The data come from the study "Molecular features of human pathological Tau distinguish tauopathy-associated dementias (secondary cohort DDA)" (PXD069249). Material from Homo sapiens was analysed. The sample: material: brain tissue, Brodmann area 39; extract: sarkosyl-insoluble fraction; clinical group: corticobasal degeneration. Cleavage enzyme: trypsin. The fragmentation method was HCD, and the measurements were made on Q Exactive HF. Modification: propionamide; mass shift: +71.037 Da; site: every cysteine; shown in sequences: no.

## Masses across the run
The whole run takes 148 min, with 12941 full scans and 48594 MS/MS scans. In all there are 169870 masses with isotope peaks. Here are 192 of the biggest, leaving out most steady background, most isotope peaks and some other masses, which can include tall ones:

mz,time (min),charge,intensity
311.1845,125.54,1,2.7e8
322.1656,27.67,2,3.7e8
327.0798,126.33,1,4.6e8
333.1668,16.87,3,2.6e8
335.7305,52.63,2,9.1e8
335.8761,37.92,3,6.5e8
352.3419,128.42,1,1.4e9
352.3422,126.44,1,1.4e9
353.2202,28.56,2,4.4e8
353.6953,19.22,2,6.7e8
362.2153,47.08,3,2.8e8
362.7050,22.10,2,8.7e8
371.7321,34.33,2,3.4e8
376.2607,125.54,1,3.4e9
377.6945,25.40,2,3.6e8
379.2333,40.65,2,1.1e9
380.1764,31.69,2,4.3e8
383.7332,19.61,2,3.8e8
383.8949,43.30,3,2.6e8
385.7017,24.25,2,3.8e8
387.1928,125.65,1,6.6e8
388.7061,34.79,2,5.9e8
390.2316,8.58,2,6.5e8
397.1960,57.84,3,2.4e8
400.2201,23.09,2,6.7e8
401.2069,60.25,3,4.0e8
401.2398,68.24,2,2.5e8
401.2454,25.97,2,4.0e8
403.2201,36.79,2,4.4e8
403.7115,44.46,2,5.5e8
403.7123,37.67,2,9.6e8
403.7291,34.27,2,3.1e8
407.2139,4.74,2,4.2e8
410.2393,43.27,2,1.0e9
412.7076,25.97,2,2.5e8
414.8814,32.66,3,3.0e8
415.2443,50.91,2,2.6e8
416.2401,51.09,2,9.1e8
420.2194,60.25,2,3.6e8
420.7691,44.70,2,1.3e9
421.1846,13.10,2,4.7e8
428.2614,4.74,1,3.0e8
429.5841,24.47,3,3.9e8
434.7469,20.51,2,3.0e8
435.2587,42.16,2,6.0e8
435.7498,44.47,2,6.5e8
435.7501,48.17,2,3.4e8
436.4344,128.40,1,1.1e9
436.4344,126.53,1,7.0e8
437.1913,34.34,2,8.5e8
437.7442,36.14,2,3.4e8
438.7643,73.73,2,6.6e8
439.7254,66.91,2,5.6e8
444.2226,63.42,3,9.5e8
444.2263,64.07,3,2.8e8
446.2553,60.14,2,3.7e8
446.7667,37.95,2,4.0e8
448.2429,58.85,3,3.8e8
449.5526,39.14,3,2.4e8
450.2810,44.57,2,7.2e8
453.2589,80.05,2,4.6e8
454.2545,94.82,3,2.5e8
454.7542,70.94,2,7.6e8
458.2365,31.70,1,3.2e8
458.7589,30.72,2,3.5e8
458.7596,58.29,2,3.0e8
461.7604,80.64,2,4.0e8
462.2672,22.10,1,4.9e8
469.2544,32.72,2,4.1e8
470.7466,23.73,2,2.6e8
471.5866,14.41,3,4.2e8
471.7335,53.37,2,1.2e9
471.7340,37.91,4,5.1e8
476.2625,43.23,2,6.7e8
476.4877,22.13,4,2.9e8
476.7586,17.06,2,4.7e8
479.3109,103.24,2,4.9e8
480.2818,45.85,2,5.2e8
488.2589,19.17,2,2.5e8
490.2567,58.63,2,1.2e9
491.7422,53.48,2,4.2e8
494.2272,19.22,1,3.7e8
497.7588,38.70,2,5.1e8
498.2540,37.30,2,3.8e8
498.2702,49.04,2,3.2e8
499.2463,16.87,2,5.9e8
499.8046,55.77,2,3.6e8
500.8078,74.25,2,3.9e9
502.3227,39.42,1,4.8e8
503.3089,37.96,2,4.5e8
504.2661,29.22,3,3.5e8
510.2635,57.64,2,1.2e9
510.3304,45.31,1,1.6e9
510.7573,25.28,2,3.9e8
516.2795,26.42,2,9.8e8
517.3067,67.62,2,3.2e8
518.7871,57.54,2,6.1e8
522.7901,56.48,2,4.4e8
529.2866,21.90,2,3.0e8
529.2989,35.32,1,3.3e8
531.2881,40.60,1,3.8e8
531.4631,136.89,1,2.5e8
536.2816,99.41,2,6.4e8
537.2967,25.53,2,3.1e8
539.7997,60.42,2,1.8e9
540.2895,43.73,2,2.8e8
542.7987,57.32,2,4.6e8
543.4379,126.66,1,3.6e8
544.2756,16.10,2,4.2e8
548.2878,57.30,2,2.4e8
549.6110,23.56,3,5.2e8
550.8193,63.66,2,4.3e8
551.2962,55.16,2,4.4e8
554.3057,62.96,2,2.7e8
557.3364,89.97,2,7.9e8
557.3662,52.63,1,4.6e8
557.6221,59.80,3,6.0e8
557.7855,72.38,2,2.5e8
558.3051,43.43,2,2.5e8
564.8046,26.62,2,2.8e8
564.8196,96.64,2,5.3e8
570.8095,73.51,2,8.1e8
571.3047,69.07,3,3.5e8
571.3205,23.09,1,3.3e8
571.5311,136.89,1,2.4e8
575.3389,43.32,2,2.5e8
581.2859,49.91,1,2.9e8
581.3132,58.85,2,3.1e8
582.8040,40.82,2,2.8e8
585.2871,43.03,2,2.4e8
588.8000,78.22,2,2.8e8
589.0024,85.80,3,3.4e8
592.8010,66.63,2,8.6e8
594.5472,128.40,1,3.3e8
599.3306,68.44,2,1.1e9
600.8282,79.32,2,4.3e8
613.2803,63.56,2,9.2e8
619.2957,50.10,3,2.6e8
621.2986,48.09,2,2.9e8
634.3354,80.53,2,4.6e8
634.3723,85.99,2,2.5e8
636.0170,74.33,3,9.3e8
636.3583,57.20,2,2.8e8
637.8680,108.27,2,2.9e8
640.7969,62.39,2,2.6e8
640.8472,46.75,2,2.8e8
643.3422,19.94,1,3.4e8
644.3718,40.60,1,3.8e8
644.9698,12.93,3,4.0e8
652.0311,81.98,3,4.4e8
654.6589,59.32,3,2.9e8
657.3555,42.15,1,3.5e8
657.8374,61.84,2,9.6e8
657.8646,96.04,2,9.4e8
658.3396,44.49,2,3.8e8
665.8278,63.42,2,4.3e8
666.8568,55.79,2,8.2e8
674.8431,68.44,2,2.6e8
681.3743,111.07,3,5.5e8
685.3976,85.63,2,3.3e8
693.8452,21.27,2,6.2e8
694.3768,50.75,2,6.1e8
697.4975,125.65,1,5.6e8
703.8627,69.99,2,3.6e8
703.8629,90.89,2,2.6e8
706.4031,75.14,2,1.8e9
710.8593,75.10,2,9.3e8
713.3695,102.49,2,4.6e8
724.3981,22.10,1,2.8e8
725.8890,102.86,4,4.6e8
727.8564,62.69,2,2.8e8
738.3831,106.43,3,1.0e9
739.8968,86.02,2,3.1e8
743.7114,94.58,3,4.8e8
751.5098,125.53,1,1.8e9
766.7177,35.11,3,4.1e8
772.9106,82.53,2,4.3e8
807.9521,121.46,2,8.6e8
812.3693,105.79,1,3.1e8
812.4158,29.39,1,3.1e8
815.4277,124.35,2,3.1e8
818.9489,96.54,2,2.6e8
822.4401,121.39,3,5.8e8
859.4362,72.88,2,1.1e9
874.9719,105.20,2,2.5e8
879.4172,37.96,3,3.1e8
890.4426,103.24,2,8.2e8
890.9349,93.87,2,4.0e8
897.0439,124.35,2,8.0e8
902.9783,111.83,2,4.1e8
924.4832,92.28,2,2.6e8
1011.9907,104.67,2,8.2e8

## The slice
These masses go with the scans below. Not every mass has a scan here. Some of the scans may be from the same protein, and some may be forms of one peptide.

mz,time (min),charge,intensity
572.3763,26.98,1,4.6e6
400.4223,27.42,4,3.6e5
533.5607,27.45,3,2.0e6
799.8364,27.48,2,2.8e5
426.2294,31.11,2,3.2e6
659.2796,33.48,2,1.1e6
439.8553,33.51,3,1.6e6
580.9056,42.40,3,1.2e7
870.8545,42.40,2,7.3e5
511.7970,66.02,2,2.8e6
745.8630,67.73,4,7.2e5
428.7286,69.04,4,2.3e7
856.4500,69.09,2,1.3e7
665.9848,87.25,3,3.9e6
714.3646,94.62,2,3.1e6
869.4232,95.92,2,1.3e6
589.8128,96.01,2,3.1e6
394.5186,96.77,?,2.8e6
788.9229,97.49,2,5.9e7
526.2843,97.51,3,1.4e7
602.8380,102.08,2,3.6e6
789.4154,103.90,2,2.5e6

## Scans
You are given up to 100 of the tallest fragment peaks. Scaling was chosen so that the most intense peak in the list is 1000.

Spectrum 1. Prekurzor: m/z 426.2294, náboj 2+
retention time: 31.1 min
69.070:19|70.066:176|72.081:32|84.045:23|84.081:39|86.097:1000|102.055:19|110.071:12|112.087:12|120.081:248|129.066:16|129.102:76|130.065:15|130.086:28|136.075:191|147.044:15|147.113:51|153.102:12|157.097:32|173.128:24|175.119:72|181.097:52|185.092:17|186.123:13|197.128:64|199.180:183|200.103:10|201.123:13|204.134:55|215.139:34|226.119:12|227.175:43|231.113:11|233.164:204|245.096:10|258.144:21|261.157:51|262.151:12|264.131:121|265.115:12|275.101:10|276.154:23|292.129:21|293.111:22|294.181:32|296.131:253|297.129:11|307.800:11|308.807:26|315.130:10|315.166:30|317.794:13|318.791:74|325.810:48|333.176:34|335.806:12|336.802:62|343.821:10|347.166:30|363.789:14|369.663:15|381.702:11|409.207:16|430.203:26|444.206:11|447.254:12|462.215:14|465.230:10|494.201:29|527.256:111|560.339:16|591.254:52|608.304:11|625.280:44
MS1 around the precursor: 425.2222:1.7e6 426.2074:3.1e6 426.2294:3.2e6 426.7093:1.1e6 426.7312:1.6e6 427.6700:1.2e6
Peak identities: 86.097 [imm(L/I)]; 136.075 [imm(Y)]; 199.180 [a2]; 129.102 [y1-18]; 204.134 [y2]; 147.113 [y1]; 625.280 [y5]; 227.175 [b2]; 84.081 [imm(K-17)]; 333.176 [y3]; 315.166 [y3-18]; 130.086 [y1-17]; 84.045 [imm(E-18)]; 293.111 [internal-YE]; 102.055 [imm(E)]; 462.215 [y4]; 186.123 [y2-18]; 265.115 [internal-YE-28]; 444.206 [y4-18]; 275.101 [internal-YE-18]
Ranking: {"LLYEEGK": "98%"}

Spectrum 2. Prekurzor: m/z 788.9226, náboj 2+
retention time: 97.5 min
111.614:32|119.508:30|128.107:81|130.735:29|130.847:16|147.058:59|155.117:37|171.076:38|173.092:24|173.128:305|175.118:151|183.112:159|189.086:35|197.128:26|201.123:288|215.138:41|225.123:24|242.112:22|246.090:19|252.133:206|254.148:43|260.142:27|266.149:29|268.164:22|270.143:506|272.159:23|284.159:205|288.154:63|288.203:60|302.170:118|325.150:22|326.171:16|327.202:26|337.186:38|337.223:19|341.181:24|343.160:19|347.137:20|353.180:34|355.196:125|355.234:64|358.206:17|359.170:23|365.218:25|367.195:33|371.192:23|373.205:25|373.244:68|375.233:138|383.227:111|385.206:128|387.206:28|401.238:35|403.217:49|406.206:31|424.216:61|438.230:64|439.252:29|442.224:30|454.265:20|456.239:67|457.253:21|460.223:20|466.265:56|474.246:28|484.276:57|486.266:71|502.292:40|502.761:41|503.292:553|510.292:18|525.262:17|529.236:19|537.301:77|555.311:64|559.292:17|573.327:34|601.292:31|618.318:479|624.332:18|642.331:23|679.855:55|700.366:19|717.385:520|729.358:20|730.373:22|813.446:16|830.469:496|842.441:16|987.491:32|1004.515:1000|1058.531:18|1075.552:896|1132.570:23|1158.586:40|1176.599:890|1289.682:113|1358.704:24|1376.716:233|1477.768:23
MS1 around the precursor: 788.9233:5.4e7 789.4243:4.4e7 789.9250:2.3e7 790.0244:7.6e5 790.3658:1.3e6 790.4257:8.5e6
Peak identities: 1004.515 [y8]; 1075.552 [y9]; 1176.599 [y10]; 503.292 [y4]; 717.385 [y6]; 270.143 [b3-18]; 830.469 [y7]; 618.318 [y5]; 173.128 [a2]; 201.123 [b2]; 1376.716 [y12]; 284.159 [internal-TSL-18]; 183.112 [b2-18]; 175.118 [y1]; 375.233 [y3]; 302.170 [internal-TSL]; 1289.682 [y11]; 383.227 [b4-18]; 486.266 [y4-17]; 373.244 [a4]; 555.311 [b6-18]; 288.154 [b3]; 288.203 [y2]; 484.276 [b5-18]; 679.855 [y12-18^2]; 403.217 [internal-TSLT]; 215.138 [internal-LT]; 502.761 [y8^2]; 1158.586 [y10-18]; 171.076 [internal-TS-18]; 401.238 [b4]; 189.086 [internal-TS]; 573.327 [b6]; 987.491 [y8-17]; 601.292 [y5-17]; 387.206 [internal-CLV]; 197.128 [internal-LT-18]; 373.205 [internal-SLTA]; 173.092 [internal-TA]; 1358.704 [y12-18]; 1477.768 [y13]; 730.373 [y13-18^2]; 729.358 [b7-18]; 460.223 [internal-LTAC]; 347.137 [internal-TAC]; 246.090 [internal-AC]; 343.160 [internal-VDQ]; 700.366 [y6-17]; 1058.531 [y9-17]; 358.206 [y3-17]; 813.446 [y7-17]; 842.441 [b8-18]
Ranking: {"VTSLTACLVDQSLR": "99%"}

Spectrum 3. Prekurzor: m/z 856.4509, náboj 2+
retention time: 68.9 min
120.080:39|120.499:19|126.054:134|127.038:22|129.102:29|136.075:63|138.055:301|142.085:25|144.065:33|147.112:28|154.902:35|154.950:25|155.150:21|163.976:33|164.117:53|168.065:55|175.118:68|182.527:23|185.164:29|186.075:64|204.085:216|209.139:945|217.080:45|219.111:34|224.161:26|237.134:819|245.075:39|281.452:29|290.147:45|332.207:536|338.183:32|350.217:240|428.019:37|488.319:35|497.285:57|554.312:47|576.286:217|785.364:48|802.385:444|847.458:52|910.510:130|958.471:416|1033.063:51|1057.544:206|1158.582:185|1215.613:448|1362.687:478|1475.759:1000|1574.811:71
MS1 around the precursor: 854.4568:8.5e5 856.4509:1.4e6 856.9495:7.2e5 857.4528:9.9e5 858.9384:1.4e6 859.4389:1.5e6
Peak identities: 1475.759 [y13]; 209.139 [a2]; 237.134 [b2]; 332.207 [b3-18]; 1362.687 [y12]; 1215.613 [y11]; 802.385 [y6]; 958.471 [y8]; 350.217 [b3]; 576.286 [y4]; 1057.544 [y9]; 1158.582 [y10]; 910.510 [b9]; 1574.811 [y14]; 175.118 [y1]; 136.075 [imm(Y)]; 497.285 [b4]; 847.458 [precursor-18^2]; 785.364 [y6-17]; 554.312 [b5]; 120.080 [imm(F)]; 338.183 [y2]
Ranking: {"HVLFGTVGVPEHTYR": "99%"}

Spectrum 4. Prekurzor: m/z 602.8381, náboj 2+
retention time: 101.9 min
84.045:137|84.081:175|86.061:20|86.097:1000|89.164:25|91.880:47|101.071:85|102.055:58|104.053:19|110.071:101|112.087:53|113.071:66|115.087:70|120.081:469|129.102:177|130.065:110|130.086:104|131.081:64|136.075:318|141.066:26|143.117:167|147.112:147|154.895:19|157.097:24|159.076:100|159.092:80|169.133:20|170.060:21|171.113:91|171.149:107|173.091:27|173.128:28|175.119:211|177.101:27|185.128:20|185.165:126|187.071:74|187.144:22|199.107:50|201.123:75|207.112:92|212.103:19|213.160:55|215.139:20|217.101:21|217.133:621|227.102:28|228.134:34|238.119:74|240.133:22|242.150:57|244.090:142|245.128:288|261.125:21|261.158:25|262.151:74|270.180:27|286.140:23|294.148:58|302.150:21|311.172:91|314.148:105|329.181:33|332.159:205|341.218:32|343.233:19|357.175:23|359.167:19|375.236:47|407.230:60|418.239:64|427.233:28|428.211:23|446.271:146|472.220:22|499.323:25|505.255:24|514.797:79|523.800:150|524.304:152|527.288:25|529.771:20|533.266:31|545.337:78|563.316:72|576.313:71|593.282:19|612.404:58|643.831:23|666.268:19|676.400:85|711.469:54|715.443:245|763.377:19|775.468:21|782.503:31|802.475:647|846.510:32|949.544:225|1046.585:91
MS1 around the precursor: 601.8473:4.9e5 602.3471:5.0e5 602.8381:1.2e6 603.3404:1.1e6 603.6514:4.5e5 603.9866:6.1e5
Peak identities: 86.097 [imm(L/I)]; 802.475 [y8]; 120.081 [imm(F)]; 245.128 [y2-17]; 715.443 [y7]; 949.544 [y9]; 175.119 [y1]; 332.159 [internal-PFS]; 129.102 [internal-GV-28]; 143.117 [internal-LG-28]; 524.304 [y10^2 13C]; 523.800 [y10^2]; 446.271 [y4]; 314.148 [internal-PFS-18]; 159.076 [b2]; 1046.585 [y10]; 171.113 [internal-LG]; 514.797 [y10-18^2]; 545.337 [y5]; 201.123 [internal-SL]; 238.119 [b3-18]; 262.151 [y2]; 131.081 [a2]; 112.087 [imm(R-17)]; 199.107 [internal-TP]; 375.236 [y3]; 228.134 [a3]; 341.218 [internal-LGVA]; 173.128 [internal-SL-28]; 270.180 [internal-LGV]; 141.066 [b2-18]; 157.097 [internal-GV]; 472.220 [b5-18]; 185.128 [internal-AL]
Ranking: {"GTPFSLGVALSR": "99%"}
Likely interfering peptide: ADGLAVIGVLM(+15.99)K (2+, m/z 601.85): 147.112 [y1]; 187.071 [b2]; 244.090 [b3]; 294.148 [y2]; 357.175 [b4]; 407.230 [y3]; 428.211 [b5]; 563.316 [y5]; 676.400 [y6]; 775.468 [y7]; 846.510 [y8]

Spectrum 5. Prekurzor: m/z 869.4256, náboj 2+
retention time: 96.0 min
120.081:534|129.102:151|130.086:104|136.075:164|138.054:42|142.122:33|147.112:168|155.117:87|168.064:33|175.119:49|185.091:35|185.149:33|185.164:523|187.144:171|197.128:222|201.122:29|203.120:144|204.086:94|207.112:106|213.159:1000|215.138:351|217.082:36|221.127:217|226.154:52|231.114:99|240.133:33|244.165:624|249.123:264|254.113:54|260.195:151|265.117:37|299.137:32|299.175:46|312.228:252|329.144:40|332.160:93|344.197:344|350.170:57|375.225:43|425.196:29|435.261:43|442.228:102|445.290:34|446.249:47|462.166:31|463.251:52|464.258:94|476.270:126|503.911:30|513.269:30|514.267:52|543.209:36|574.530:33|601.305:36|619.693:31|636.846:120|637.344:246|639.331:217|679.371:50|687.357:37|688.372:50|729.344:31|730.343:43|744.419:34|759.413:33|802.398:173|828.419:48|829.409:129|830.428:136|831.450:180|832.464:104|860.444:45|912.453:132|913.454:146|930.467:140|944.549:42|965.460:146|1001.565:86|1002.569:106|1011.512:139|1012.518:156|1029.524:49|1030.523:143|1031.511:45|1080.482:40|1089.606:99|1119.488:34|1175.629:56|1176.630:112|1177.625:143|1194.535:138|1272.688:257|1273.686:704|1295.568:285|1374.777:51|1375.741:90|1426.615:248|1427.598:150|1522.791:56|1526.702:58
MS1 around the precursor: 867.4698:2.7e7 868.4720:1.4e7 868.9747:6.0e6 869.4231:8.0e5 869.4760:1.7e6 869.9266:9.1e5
Peak identities: 213.159 [b2]; 185.164 [a2]; 344.197 [internal-LVM]; 1295.568 [y10]; 312.228 [b3]; 1426.615 [y11]; 639.331 [y5]; 802.398 [y6]; 147.112 [y1]; 136.075 [imm(Y)]; 129.102 [y1-18]; 260.195 [y2]; 965.460 [y7]; 1194.535 [y9]; 476.270 [y4]; 130.086 [y1-17]; 332.160 [internal-VMT]; 375.225 [y3]; 1080.482 [y8]; 543.209 [internal-YYTD]; 462.166 [internal-MTND]
Ranking: {"VLVMTNDYYYTDIK": "99%"}

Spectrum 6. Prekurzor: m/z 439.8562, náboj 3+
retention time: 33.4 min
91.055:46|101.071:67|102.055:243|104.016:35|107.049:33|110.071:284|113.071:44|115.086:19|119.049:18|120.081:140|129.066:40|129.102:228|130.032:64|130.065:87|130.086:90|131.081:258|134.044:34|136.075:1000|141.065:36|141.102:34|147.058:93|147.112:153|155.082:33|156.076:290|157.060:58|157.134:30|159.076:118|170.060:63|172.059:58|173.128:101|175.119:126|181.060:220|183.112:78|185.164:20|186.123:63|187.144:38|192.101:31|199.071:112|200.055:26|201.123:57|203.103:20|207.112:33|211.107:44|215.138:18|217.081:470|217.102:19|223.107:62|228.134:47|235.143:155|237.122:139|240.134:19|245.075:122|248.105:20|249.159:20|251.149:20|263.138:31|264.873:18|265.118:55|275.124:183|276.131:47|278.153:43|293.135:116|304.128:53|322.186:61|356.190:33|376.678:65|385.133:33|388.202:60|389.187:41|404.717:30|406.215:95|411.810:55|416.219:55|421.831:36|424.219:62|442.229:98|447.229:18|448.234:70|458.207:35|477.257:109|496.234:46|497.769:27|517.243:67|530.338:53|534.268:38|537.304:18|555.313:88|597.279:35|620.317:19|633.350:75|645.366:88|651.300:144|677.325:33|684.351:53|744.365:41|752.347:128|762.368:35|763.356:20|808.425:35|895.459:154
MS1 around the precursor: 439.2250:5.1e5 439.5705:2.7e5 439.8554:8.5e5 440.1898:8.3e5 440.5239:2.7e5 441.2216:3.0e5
Peak identities: 136.075 [imm(Y)]; 217.081 [a2]; 156.076 [y1]; 110.071 [imm(H)]; 102.055 [imm(E)]; 275.124 [y2-18]; 651.300 [y5]; 752.347 [y6]; 245.075 [b2]; 293.135 [y2]; 477.257 [y4]; 406.215 [y3]; 376.678 [y6^2]; 322.186 [internal-ALH]; 496.234 [internal-CALH]; 458.207 [y7^2]; 385.133 [b4-18]
Ranking: {"DEGTYTCALHH": "99%"}

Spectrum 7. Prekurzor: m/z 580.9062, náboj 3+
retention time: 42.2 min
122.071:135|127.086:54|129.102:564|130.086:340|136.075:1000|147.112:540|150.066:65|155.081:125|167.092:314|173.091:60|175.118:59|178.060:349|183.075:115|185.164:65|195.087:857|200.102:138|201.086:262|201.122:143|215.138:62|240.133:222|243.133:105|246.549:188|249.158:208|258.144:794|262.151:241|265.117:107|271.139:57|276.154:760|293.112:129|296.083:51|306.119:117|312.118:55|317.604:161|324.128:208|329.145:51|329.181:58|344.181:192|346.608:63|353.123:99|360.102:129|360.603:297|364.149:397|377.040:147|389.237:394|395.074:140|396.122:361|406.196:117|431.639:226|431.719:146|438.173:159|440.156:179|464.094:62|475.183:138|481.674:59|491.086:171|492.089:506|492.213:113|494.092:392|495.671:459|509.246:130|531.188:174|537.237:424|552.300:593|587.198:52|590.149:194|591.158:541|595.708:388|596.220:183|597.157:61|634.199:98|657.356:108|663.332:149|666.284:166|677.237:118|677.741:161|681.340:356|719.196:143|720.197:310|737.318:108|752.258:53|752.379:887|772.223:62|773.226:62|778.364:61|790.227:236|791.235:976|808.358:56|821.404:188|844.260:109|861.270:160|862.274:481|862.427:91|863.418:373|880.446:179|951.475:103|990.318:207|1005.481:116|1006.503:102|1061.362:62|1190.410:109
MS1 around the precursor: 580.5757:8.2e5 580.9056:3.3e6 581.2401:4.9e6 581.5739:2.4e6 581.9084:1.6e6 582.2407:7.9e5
Peak identities: 136.075 [imm(Y)]; 752.379 [y6]; 195.087 [b2]; 258.144 [y2-18]; 276.154 [y2]; 552.300 [y4]; 129.102 [y1-18]; 147.112 [y1]; 537.237 [b5]; 364.149 [internal-AEY]; 389.237 [y3]; 863.418 [y7-17]; 681.340 [y5]; 130.086 [y1-17]; 167.092 [a2]; 201.086 [internal-AE]; 790.227 [b7]; 324.128 [b3]; 880.446 [y7]; 861.270 [b8]; 438.173 [b4]; 663.332 [y5-18]; 431.719 [y7-18^2]; 719.196 [b6]; 200.102 [internal-AQ]; 509.246 [a5]; 360.102 [b6^2]; 293.112 [internal-EY]; 406.196 [internal-EYI]; 306.119 [b3-18]; 1005.481 [y9-17]; 183.075 [internal-AE-18]; 265.117 [internal-EY-28]; 243.133 [internal-IE]; 951.475 [y8]; 862.427 [y7-18]; 215.138 [internal-IE-28]; 773.226 [b7-18 13C]; 772.223 [b7-18]; 173.091 [internal-AE-28]; 271.139 [internal-AAQ]; 329.145 [internal-QAE]
Ranking: {"GHENVEAAQAEYIEK + an iron(III) ion in place of three protons (+52.911 Da) (site open)": "90%"}

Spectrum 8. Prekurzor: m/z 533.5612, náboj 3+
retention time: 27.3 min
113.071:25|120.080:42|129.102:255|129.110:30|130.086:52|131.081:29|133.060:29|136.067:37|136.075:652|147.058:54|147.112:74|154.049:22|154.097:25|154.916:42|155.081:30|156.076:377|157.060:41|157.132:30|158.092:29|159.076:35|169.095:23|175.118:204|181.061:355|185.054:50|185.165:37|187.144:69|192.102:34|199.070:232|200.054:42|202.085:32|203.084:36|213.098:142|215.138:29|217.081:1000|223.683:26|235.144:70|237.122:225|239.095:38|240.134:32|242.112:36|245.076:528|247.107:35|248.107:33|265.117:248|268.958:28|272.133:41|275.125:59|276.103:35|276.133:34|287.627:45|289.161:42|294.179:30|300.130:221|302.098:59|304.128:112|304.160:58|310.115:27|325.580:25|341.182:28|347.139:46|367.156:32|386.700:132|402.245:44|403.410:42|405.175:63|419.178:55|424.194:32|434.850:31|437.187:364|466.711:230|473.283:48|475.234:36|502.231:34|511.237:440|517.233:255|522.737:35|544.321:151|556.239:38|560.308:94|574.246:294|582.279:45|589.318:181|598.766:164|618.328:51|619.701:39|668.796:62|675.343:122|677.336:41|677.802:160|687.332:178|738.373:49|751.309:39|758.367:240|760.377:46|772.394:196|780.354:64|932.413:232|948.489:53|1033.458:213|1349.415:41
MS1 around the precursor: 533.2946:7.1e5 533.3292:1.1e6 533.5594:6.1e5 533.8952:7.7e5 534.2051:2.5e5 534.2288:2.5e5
Relative to scan 6, this peptide measures about 281.12 Da heavier. The peaks in common include that scan's b2 and y1. Moved by the same mass: scan 6's y2 to 574.246 (y5 here), y3 to 687.332 (y6 here), y4 to 758.367 (y7 here), y5 to 932.413 (y8 here), y6 to 1033.458 (y9 here).
Peak identities: 217.081 [a2]; 136.075 [imm(Y)]; 245.076 [b2]; 156.076 [y1]; 437.187 [y4]; 574.246 [y5]; 517.233 [y9^2]; 265.117 [internal-TY]; 758.367 [y7]; 932.413 [y8]; 466.711 [y8^2]; 237.122 [internal-TY-28]; 300.130 [y3]; 1033.458 [y9]; 687.332 [y6]; 598.766 [y10^2]; 677.802 [y12^2]; 213.098 [y2]; 668.796 [y12-18^2]; 302.098 [b3]; 275.125 [internal-HH]; 419.178 [y4-18]; 347.139 [internal-TCA]; 287.627 [y5^2]; 556.239 [y5-18]; 247.107 [internal-TY-18]; 159.076 [internal-GT]; 276.103 [internal-TC]; 248.107 [internal-TC-28]; 131.081 [internal-GT-28]
Ranking: {"DEGTYTCALHHSGH": "99%"}

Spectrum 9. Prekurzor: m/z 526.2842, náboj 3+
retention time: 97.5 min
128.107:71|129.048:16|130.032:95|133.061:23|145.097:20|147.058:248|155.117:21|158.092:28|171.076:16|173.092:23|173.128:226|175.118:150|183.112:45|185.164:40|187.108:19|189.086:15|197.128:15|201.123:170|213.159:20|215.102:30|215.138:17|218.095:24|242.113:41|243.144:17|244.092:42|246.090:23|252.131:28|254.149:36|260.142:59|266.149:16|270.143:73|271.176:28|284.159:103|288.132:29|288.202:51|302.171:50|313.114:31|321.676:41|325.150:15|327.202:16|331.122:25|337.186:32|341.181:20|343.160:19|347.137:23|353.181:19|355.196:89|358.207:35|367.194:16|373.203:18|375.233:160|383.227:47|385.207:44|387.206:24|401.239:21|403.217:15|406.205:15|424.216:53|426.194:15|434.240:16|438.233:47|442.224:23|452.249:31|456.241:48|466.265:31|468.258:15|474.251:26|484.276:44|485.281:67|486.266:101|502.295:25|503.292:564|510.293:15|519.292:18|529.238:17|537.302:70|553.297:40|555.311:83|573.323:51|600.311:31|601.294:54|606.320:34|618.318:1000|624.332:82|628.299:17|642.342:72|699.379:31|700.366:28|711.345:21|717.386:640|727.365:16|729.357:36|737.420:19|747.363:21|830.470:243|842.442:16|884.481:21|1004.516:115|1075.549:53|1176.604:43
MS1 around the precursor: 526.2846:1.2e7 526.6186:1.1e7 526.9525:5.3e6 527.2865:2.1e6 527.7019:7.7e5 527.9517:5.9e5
Same neutral mass as scan 2, in a different charge state and at about the same time. The peaks in common include that scan's y3, y4, y5, y6, y7, y8, y9 and y10.
Peak identities: 618.318 [y5]; 717.386 [y6]; 503.292 [y4]; 830.470 [y7]; 173.128 [a2]; 201.123 [b2]; 375.233 [y3]; 175.118 [y1]; 1004.516 [y8]; 284.159 [internal-TSL-18]; 486.266 [y4-17]; 555.311 [b6-18]; 270.143 [b3-18]; 485.281 [y4-18]; 601.294 [y5-17]; 1075.549 [y9]; 573.323 [b6]; 288.202 [y2]; 302.171 [internal-TSL]; 456.241 [internal-LVDQ]; 383.227 [b4-18]; 183.112 [b2-18]; 484.276 [b5-18]; 1176.604 [y10]; 244.092 [internal-DQ]; 185.164 [internal-LV-28]; 729.357 [b7-18]; 358.207 [y3-17]; 600.311 [y5-18]; 699.379 [y6-18]; 313.114 [internal-DQS-18]; 215.102 [internal-VD]; 700.366 [y6-17]; 271.176 [y2-17]; 158.092 [y1-17]; 331.122 [internal-DQS]; 218.095 [internal-AC-28]; 387.206 [internal-CLV]; 246.090 [internal-AC]; 173.092 [internal-TA]; 347.137 [internal-TAC]; 747.363 [b7]; 401.239 [b4]; 145.097 [internal-TA-28]; 213.159 [internal-LV]; 343.160 [internal-VDQ]; 187.108 [internal-VD-28]; 215.138 [internal-LT]; 243.144 [y4-18^2]; 171.076 [internal-TS-18]; 842.442 [b8-18]; 403.217 [internal-TSLT]; 189.086 [internal-TS]; 197.128 [internal-LT-18]
Ranking: {"VTSLTACLVDQSLR": "99%"}

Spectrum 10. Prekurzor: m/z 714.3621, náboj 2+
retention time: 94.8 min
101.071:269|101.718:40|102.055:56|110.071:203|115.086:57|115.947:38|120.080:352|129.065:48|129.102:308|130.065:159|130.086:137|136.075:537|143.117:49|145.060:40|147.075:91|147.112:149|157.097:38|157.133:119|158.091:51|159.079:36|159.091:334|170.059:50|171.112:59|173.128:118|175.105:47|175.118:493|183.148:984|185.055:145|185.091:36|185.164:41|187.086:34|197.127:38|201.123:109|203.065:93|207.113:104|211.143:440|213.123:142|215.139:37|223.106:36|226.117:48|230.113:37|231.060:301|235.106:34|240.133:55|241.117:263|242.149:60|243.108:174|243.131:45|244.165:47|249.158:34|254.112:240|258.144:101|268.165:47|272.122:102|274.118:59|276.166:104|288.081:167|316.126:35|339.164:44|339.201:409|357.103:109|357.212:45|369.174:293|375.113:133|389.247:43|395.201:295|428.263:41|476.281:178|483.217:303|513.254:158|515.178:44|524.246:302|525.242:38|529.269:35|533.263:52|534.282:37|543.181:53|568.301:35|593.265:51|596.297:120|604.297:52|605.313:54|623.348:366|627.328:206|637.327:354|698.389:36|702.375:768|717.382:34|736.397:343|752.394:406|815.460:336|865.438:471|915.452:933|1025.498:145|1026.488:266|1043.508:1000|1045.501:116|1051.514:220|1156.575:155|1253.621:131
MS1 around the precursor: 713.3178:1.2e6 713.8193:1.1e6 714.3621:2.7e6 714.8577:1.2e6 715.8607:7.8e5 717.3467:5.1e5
Peak identities: 1043.508 [y8]; 915.452 [y7]; 136.075 [imm(Y)]; 175.118 [y1]; 339.201 [internal-PIQ]; 752.394 [y6]; 623.348 [y5]; 120.080 [imm(F)]; 101.071 [imm(Q)]; 1026.488 [y8-17]; 254.112 [b3-18]; 627.328 [y10^2]; 476.281 [y4]; 513.254 [y8-18^2]; 1025.498 [y8-18]; 276.166 [y2]; 272.122 [b3]; 147.075 [a2]; 102.055 [imm(E)]; 158.091 [y1-17]; 389.247 [y3]
Ranking: {"SSPIQYEFSLTR": "99%"}

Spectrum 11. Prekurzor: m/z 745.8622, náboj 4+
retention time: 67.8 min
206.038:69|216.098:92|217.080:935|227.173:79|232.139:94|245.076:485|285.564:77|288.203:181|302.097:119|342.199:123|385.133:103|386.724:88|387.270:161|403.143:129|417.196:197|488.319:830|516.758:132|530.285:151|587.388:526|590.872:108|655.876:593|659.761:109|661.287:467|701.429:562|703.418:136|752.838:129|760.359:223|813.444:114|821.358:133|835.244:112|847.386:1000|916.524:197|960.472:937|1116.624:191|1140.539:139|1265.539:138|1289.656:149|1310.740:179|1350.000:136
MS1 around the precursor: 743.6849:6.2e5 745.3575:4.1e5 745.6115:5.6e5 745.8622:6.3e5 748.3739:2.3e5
Peak identities: 217.080 [a2]; 488.319 [y4]; 655.876 [y12^2]; 701.429 [y6]; 587.388 [y5]; 245.076 [b2]; 916.524 [y8]; 1116.624 [y10]; 288.203 [y2]; 1310.740 [y12]; 387.270 [y3]; 403.143 [b4]; 302.097 [b3]; 385.133 [b4-18]; 216.098 [internal-SQ]
Ranking: {"DEGTYTCALHHSGHSPPISSQNVTVLR picked at isotope +3": "90%"}

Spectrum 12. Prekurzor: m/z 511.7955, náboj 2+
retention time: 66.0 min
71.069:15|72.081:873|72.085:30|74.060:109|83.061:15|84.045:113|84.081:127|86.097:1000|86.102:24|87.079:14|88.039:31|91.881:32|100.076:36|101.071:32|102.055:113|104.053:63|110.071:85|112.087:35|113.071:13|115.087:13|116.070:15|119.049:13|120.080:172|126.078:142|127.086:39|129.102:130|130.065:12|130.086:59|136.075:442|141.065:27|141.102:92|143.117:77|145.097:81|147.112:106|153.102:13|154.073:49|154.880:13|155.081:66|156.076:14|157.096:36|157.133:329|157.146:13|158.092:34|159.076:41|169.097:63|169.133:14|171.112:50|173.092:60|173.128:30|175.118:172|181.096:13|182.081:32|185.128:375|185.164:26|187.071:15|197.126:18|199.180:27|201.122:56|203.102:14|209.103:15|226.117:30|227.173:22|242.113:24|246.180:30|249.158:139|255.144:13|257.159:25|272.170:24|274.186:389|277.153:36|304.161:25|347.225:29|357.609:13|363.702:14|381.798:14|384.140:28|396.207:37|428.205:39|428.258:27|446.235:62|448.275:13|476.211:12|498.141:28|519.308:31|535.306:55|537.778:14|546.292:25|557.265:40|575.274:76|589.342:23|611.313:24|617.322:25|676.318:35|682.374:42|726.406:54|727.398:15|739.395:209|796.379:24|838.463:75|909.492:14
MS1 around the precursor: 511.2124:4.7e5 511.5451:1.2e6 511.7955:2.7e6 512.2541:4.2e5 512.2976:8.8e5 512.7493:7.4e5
Peak identities: 86.097 [imm(L/I)]; 72.081 [imm(V)]; 185.128 [b2]; 157.133 [a2]; 739.395 [y7]; 120.080 [imm(F)]; 129.102 [y1-18]; 84.081 [imm(K-17)]; 74.060 [imm(T)]; 147.112 [y1]; 143.117 [internal-AV-28]; 838.463 [y8]; 130.086 [y1-17]; 201.122 [internal-TV]; 535.306 [y5]; 171.112 [internal-AV]; 682.374 [y6]; 157.096 [internal-VG]; 173.128 [internal-TV-28]; 246.180 [y2]; 347.225 [y3]; 304.161 [internal-VGF]; 203.102 [internal-TT]; 909.492 [y9]; 448.275 [y4]
Ranking: {"LAVGFSTTVK": "99%"}

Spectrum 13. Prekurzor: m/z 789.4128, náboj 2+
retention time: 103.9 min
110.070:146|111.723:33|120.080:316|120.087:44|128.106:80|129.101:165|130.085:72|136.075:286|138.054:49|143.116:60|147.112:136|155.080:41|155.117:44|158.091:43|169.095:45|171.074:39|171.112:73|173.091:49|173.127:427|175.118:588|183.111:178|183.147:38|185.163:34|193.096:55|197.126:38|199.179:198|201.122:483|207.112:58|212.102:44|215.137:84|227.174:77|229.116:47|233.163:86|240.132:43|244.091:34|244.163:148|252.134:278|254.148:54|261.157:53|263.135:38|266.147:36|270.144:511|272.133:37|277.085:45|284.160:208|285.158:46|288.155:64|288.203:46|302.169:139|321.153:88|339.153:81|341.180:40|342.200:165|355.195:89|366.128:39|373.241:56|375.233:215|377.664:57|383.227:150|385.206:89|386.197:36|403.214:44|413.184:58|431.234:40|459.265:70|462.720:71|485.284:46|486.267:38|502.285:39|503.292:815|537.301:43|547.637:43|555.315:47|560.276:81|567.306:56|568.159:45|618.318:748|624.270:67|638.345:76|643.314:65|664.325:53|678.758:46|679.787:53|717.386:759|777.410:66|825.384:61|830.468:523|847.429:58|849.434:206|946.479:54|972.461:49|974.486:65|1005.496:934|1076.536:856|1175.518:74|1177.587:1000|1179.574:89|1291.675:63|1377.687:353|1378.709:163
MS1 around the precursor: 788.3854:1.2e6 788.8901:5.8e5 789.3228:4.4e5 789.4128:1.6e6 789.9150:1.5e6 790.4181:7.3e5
Peak identities: none made
Ranking: no reliable match

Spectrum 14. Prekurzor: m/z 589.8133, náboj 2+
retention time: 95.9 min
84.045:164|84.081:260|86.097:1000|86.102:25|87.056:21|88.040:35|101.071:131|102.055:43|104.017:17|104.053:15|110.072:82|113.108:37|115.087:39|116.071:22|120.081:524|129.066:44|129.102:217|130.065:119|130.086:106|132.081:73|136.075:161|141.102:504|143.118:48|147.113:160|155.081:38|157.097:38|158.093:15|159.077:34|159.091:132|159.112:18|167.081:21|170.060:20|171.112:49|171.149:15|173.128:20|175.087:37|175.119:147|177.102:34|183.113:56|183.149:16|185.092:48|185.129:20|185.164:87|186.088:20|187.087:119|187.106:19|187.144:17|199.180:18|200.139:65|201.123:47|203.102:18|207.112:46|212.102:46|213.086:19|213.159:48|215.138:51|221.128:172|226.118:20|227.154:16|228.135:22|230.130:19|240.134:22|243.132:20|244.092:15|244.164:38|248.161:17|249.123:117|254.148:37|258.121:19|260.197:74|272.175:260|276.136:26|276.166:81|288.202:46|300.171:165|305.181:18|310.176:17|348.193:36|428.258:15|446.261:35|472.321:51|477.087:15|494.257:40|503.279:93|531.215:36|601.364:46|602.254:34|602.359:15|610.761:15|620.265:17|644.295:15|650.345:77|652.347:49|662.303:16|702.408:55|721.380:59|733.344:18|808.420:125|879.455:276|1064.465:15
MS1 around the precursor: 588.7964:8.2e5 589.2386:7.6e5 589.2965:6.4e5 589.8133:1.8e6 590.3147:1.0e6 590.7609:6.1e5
Peak identities: 86.097 [imm(L/I)]; 120.081 [imm(F)]; 879.455 [y9]; 84.081 [imm(K-17)]; 272.175 [a2]; 129.102 [y1-18]; 300.171 [b2]; 84.045 [imm(E-18)]; 147.113 [y1]; 159.091 [imm(W)]; 808.420 [y8]; 130.086 [y1-17]; 503.279 [y5]; 650.345 [y6]; 260.197 [y2]; 721.380 [y7]; 215.138 [internal-EI-28]; 102.055 [imm(E)]; 446.261 [y4]; 159.077 [internal-AS]; 276.136 [internal-AFG]; 243.132 [internal-EI]; 230.130 [internal-WA-28]; 258.121 [internal-WA]; 244.092 [internal-GGE]
Ranking: {"LWASAFGGEIK": "99%"}

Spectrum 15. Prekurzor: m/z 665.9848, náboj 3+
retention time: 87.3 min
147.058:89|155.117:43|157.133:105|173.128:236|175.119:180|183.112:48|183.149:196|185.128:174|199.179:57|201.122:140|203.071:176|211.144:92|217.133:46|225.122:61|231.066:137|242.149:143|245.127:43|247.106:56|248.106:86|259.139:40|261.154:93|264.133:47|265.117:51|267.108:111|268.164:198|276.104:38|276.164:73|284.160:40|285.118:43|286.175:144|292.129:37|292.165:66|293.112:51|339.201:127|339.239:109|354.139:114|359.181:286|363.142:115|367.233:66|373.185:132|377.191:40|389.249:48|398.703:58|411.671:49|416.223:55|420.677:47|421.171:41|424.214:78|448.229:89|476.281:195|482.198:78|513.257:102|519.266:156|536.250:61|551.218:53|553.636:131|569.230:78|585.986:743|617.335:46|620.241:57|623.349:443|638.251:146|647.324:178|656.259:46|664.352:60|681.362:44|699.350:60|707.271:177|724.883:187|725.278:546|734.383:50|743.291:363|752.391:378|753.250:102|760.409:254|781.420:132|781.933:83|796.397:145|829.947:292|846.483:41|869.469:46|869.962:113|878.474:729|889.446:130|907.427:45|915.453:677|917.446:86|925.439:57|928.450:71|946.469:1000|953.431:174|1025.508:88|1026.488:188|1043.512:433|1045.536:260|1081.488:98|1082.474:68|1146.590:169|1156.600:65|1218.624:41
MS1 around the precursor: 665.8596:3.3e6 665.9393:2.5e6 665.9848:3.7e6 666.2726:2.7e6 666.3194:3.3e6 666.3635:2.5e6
Relative to scan 10, the neutral mass is about 568.22 Da heavier. Recurring here: scan 10's y1, y2, y3, y4, y5, y6, y7 and y8.
Peak identities: 915.453 [y7]; 725.278 [b7-18]; 623.349 [y5]; 1043.512 [y8]; 752.391 [y6]; 743.291 [b7]; 476.281 [y4]; 1026.488 [y8-17]; 175.119 [y1]; 953.431 [b9]; 638.251 [b6-18]; 339.201 [internal-PIQ]; 363.142 [b3-18]; 267.108 [b2]; 513.257 [y8-18^2]; 1081.488 [b10]; 1025.508 [y8-18]; 482.198 [b4]; 569.230 [b5]; 276.164 [y2]; 1156.600 [y9]; 925.439 [a9]; 551.218 [b5-18]; 734.383 [y6-18]; 411.671 [b8-18^2]; 389.249 [y3]; 420.677 [b8^2]; 656.259 [b6]; 285.118 [b5^2]; 421.171 [internal-QYE]; 259.139 [y2-17]
Ranking: {"HENTSSSPIQYEFSLTR": "99%"}

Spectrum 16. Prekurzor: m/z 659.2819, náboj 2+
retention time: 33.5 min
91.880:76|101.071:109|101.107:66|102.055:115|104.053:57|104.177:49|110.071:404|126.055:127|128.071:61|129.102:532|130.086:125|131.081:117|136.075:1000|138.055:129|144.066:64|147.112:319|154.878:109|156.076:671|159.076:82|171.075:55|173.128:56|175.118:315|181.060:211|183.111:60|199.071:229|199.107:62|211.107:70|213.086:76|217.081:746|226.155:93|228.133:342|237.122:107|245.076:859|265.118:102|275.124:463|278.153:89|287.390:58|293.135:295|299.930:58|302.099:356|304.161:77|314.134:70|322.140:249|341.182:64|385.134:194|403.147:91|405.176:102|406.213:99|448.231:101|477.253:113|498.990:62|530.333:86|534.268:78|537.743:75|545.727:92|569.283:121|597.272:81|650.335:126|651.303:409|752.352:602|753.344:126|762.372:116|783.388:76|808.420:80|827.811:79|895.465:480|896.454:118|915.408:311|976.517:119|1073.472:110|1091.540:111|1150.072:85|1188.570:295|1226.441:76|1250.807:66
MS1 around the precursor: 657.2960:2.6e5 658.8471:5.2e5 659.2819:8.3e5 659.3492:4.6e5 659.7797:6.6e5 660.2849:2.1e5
The same neutral mass as scan 6, in a different charge state and at about the same time. The peaks in common include scan 6's b2, y1, y2, y3, y4, y5 and y6.
Peak identities: 136.075 [imm(Y)]; 245.076 [b2]; 217.081 [a2]; 156.076 [y1]; 752.352 [y6]; 275.124 [y2-18]; 651.303 [y5]; 110.071 [imm(H)]; 302.099 [b3]; 915.408 [y7]; 293.135 [y2]; 322.140 [internal-GTY]; 385.134 [b4-18]; 131.081 [internal-GT-28]; 102.055 [imm(E)]; 477.253 [y4]; 1073.472 [y9]; 237.122 [internal-TY-28]; 265.118 [internal-TY]; 406.213 [y3]; 403.147 [b4]; 159.076 [internal-GT]
Ranking: {"DEGTYTCALHH": "99%"}

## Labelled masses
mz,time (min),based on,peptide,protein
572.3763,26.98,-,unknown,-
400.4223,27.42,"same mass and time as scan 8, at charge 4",DEGTYTCALHHSGH,THY1
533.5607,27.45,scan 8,DEGTYTCALHHSGH,THY1
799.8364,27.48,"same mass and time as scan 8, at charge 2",DEGTYTCALHHSGH,THY1
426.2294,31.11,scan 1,LLYEEGK,CACNA2D3
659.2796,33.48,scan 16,DEGTYTCALHH,THY1
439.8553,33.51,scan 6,DEGTYTCALHH,THY1
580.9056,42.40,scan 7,"GHENVEAAQAEYIEK, carrying an iron(III) ion in place of three protons (+52.911 Da) at an undetermined site",PCCB
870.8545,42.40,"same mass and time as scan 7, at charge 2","GHENVEAAQAEYIEK and an iron(III) ion in place of three protons (+52.911 Da), position not fixed by the fragments",PCCB
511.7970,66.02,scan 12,LAVGFSTTVK,NRXN3
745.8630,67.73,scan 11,DEGTYTCALHHSGHSPPISSQNVTVLR picked at isotope +3,THY1
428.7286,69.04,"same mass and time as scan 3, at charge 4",HVLFGTVGVPEHTYR,THY1
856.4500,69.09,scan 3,HVLFGTVGVPEHTYR,THY1
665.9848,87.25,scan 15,HENTSSSPIQYEFSLTR,THY1
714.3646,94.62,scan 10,SSPIQYEFSLTR,THY1
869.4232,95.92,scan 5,VLVMTNDYYYTDIK,CACNA2D3
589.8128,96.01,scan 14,LWASAFGGEIK,CACNA2D3
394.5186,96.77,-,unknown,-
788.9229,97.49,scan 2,VTSLTACLVDQSLR,THY1
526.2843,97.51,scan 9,VTSLTACLVDQSLR,THY1
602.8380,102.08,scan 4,GTPFSLGVALSR,CACNA2D3
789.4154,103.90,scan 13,unknown,-

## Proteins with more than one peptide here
- Scans 1, 4, 5 and 14: 4 peptides of Voltage-dependent calcium channel subunit alpha-2/delta-3 (CACNA2D3, Q8IZS8). These scans cover residues 44-54, 541-547 and 597-622 of its 1091 residues.
- Scans 2, 3, 6, 8, 9, 10, 11, 15 and 16: 7 peptides of Thy-1 membrane glycoprotein (THY1, P04216). These scans cover residues 22-35, 40-56, 61-75 and 98-124 of its 161 residues.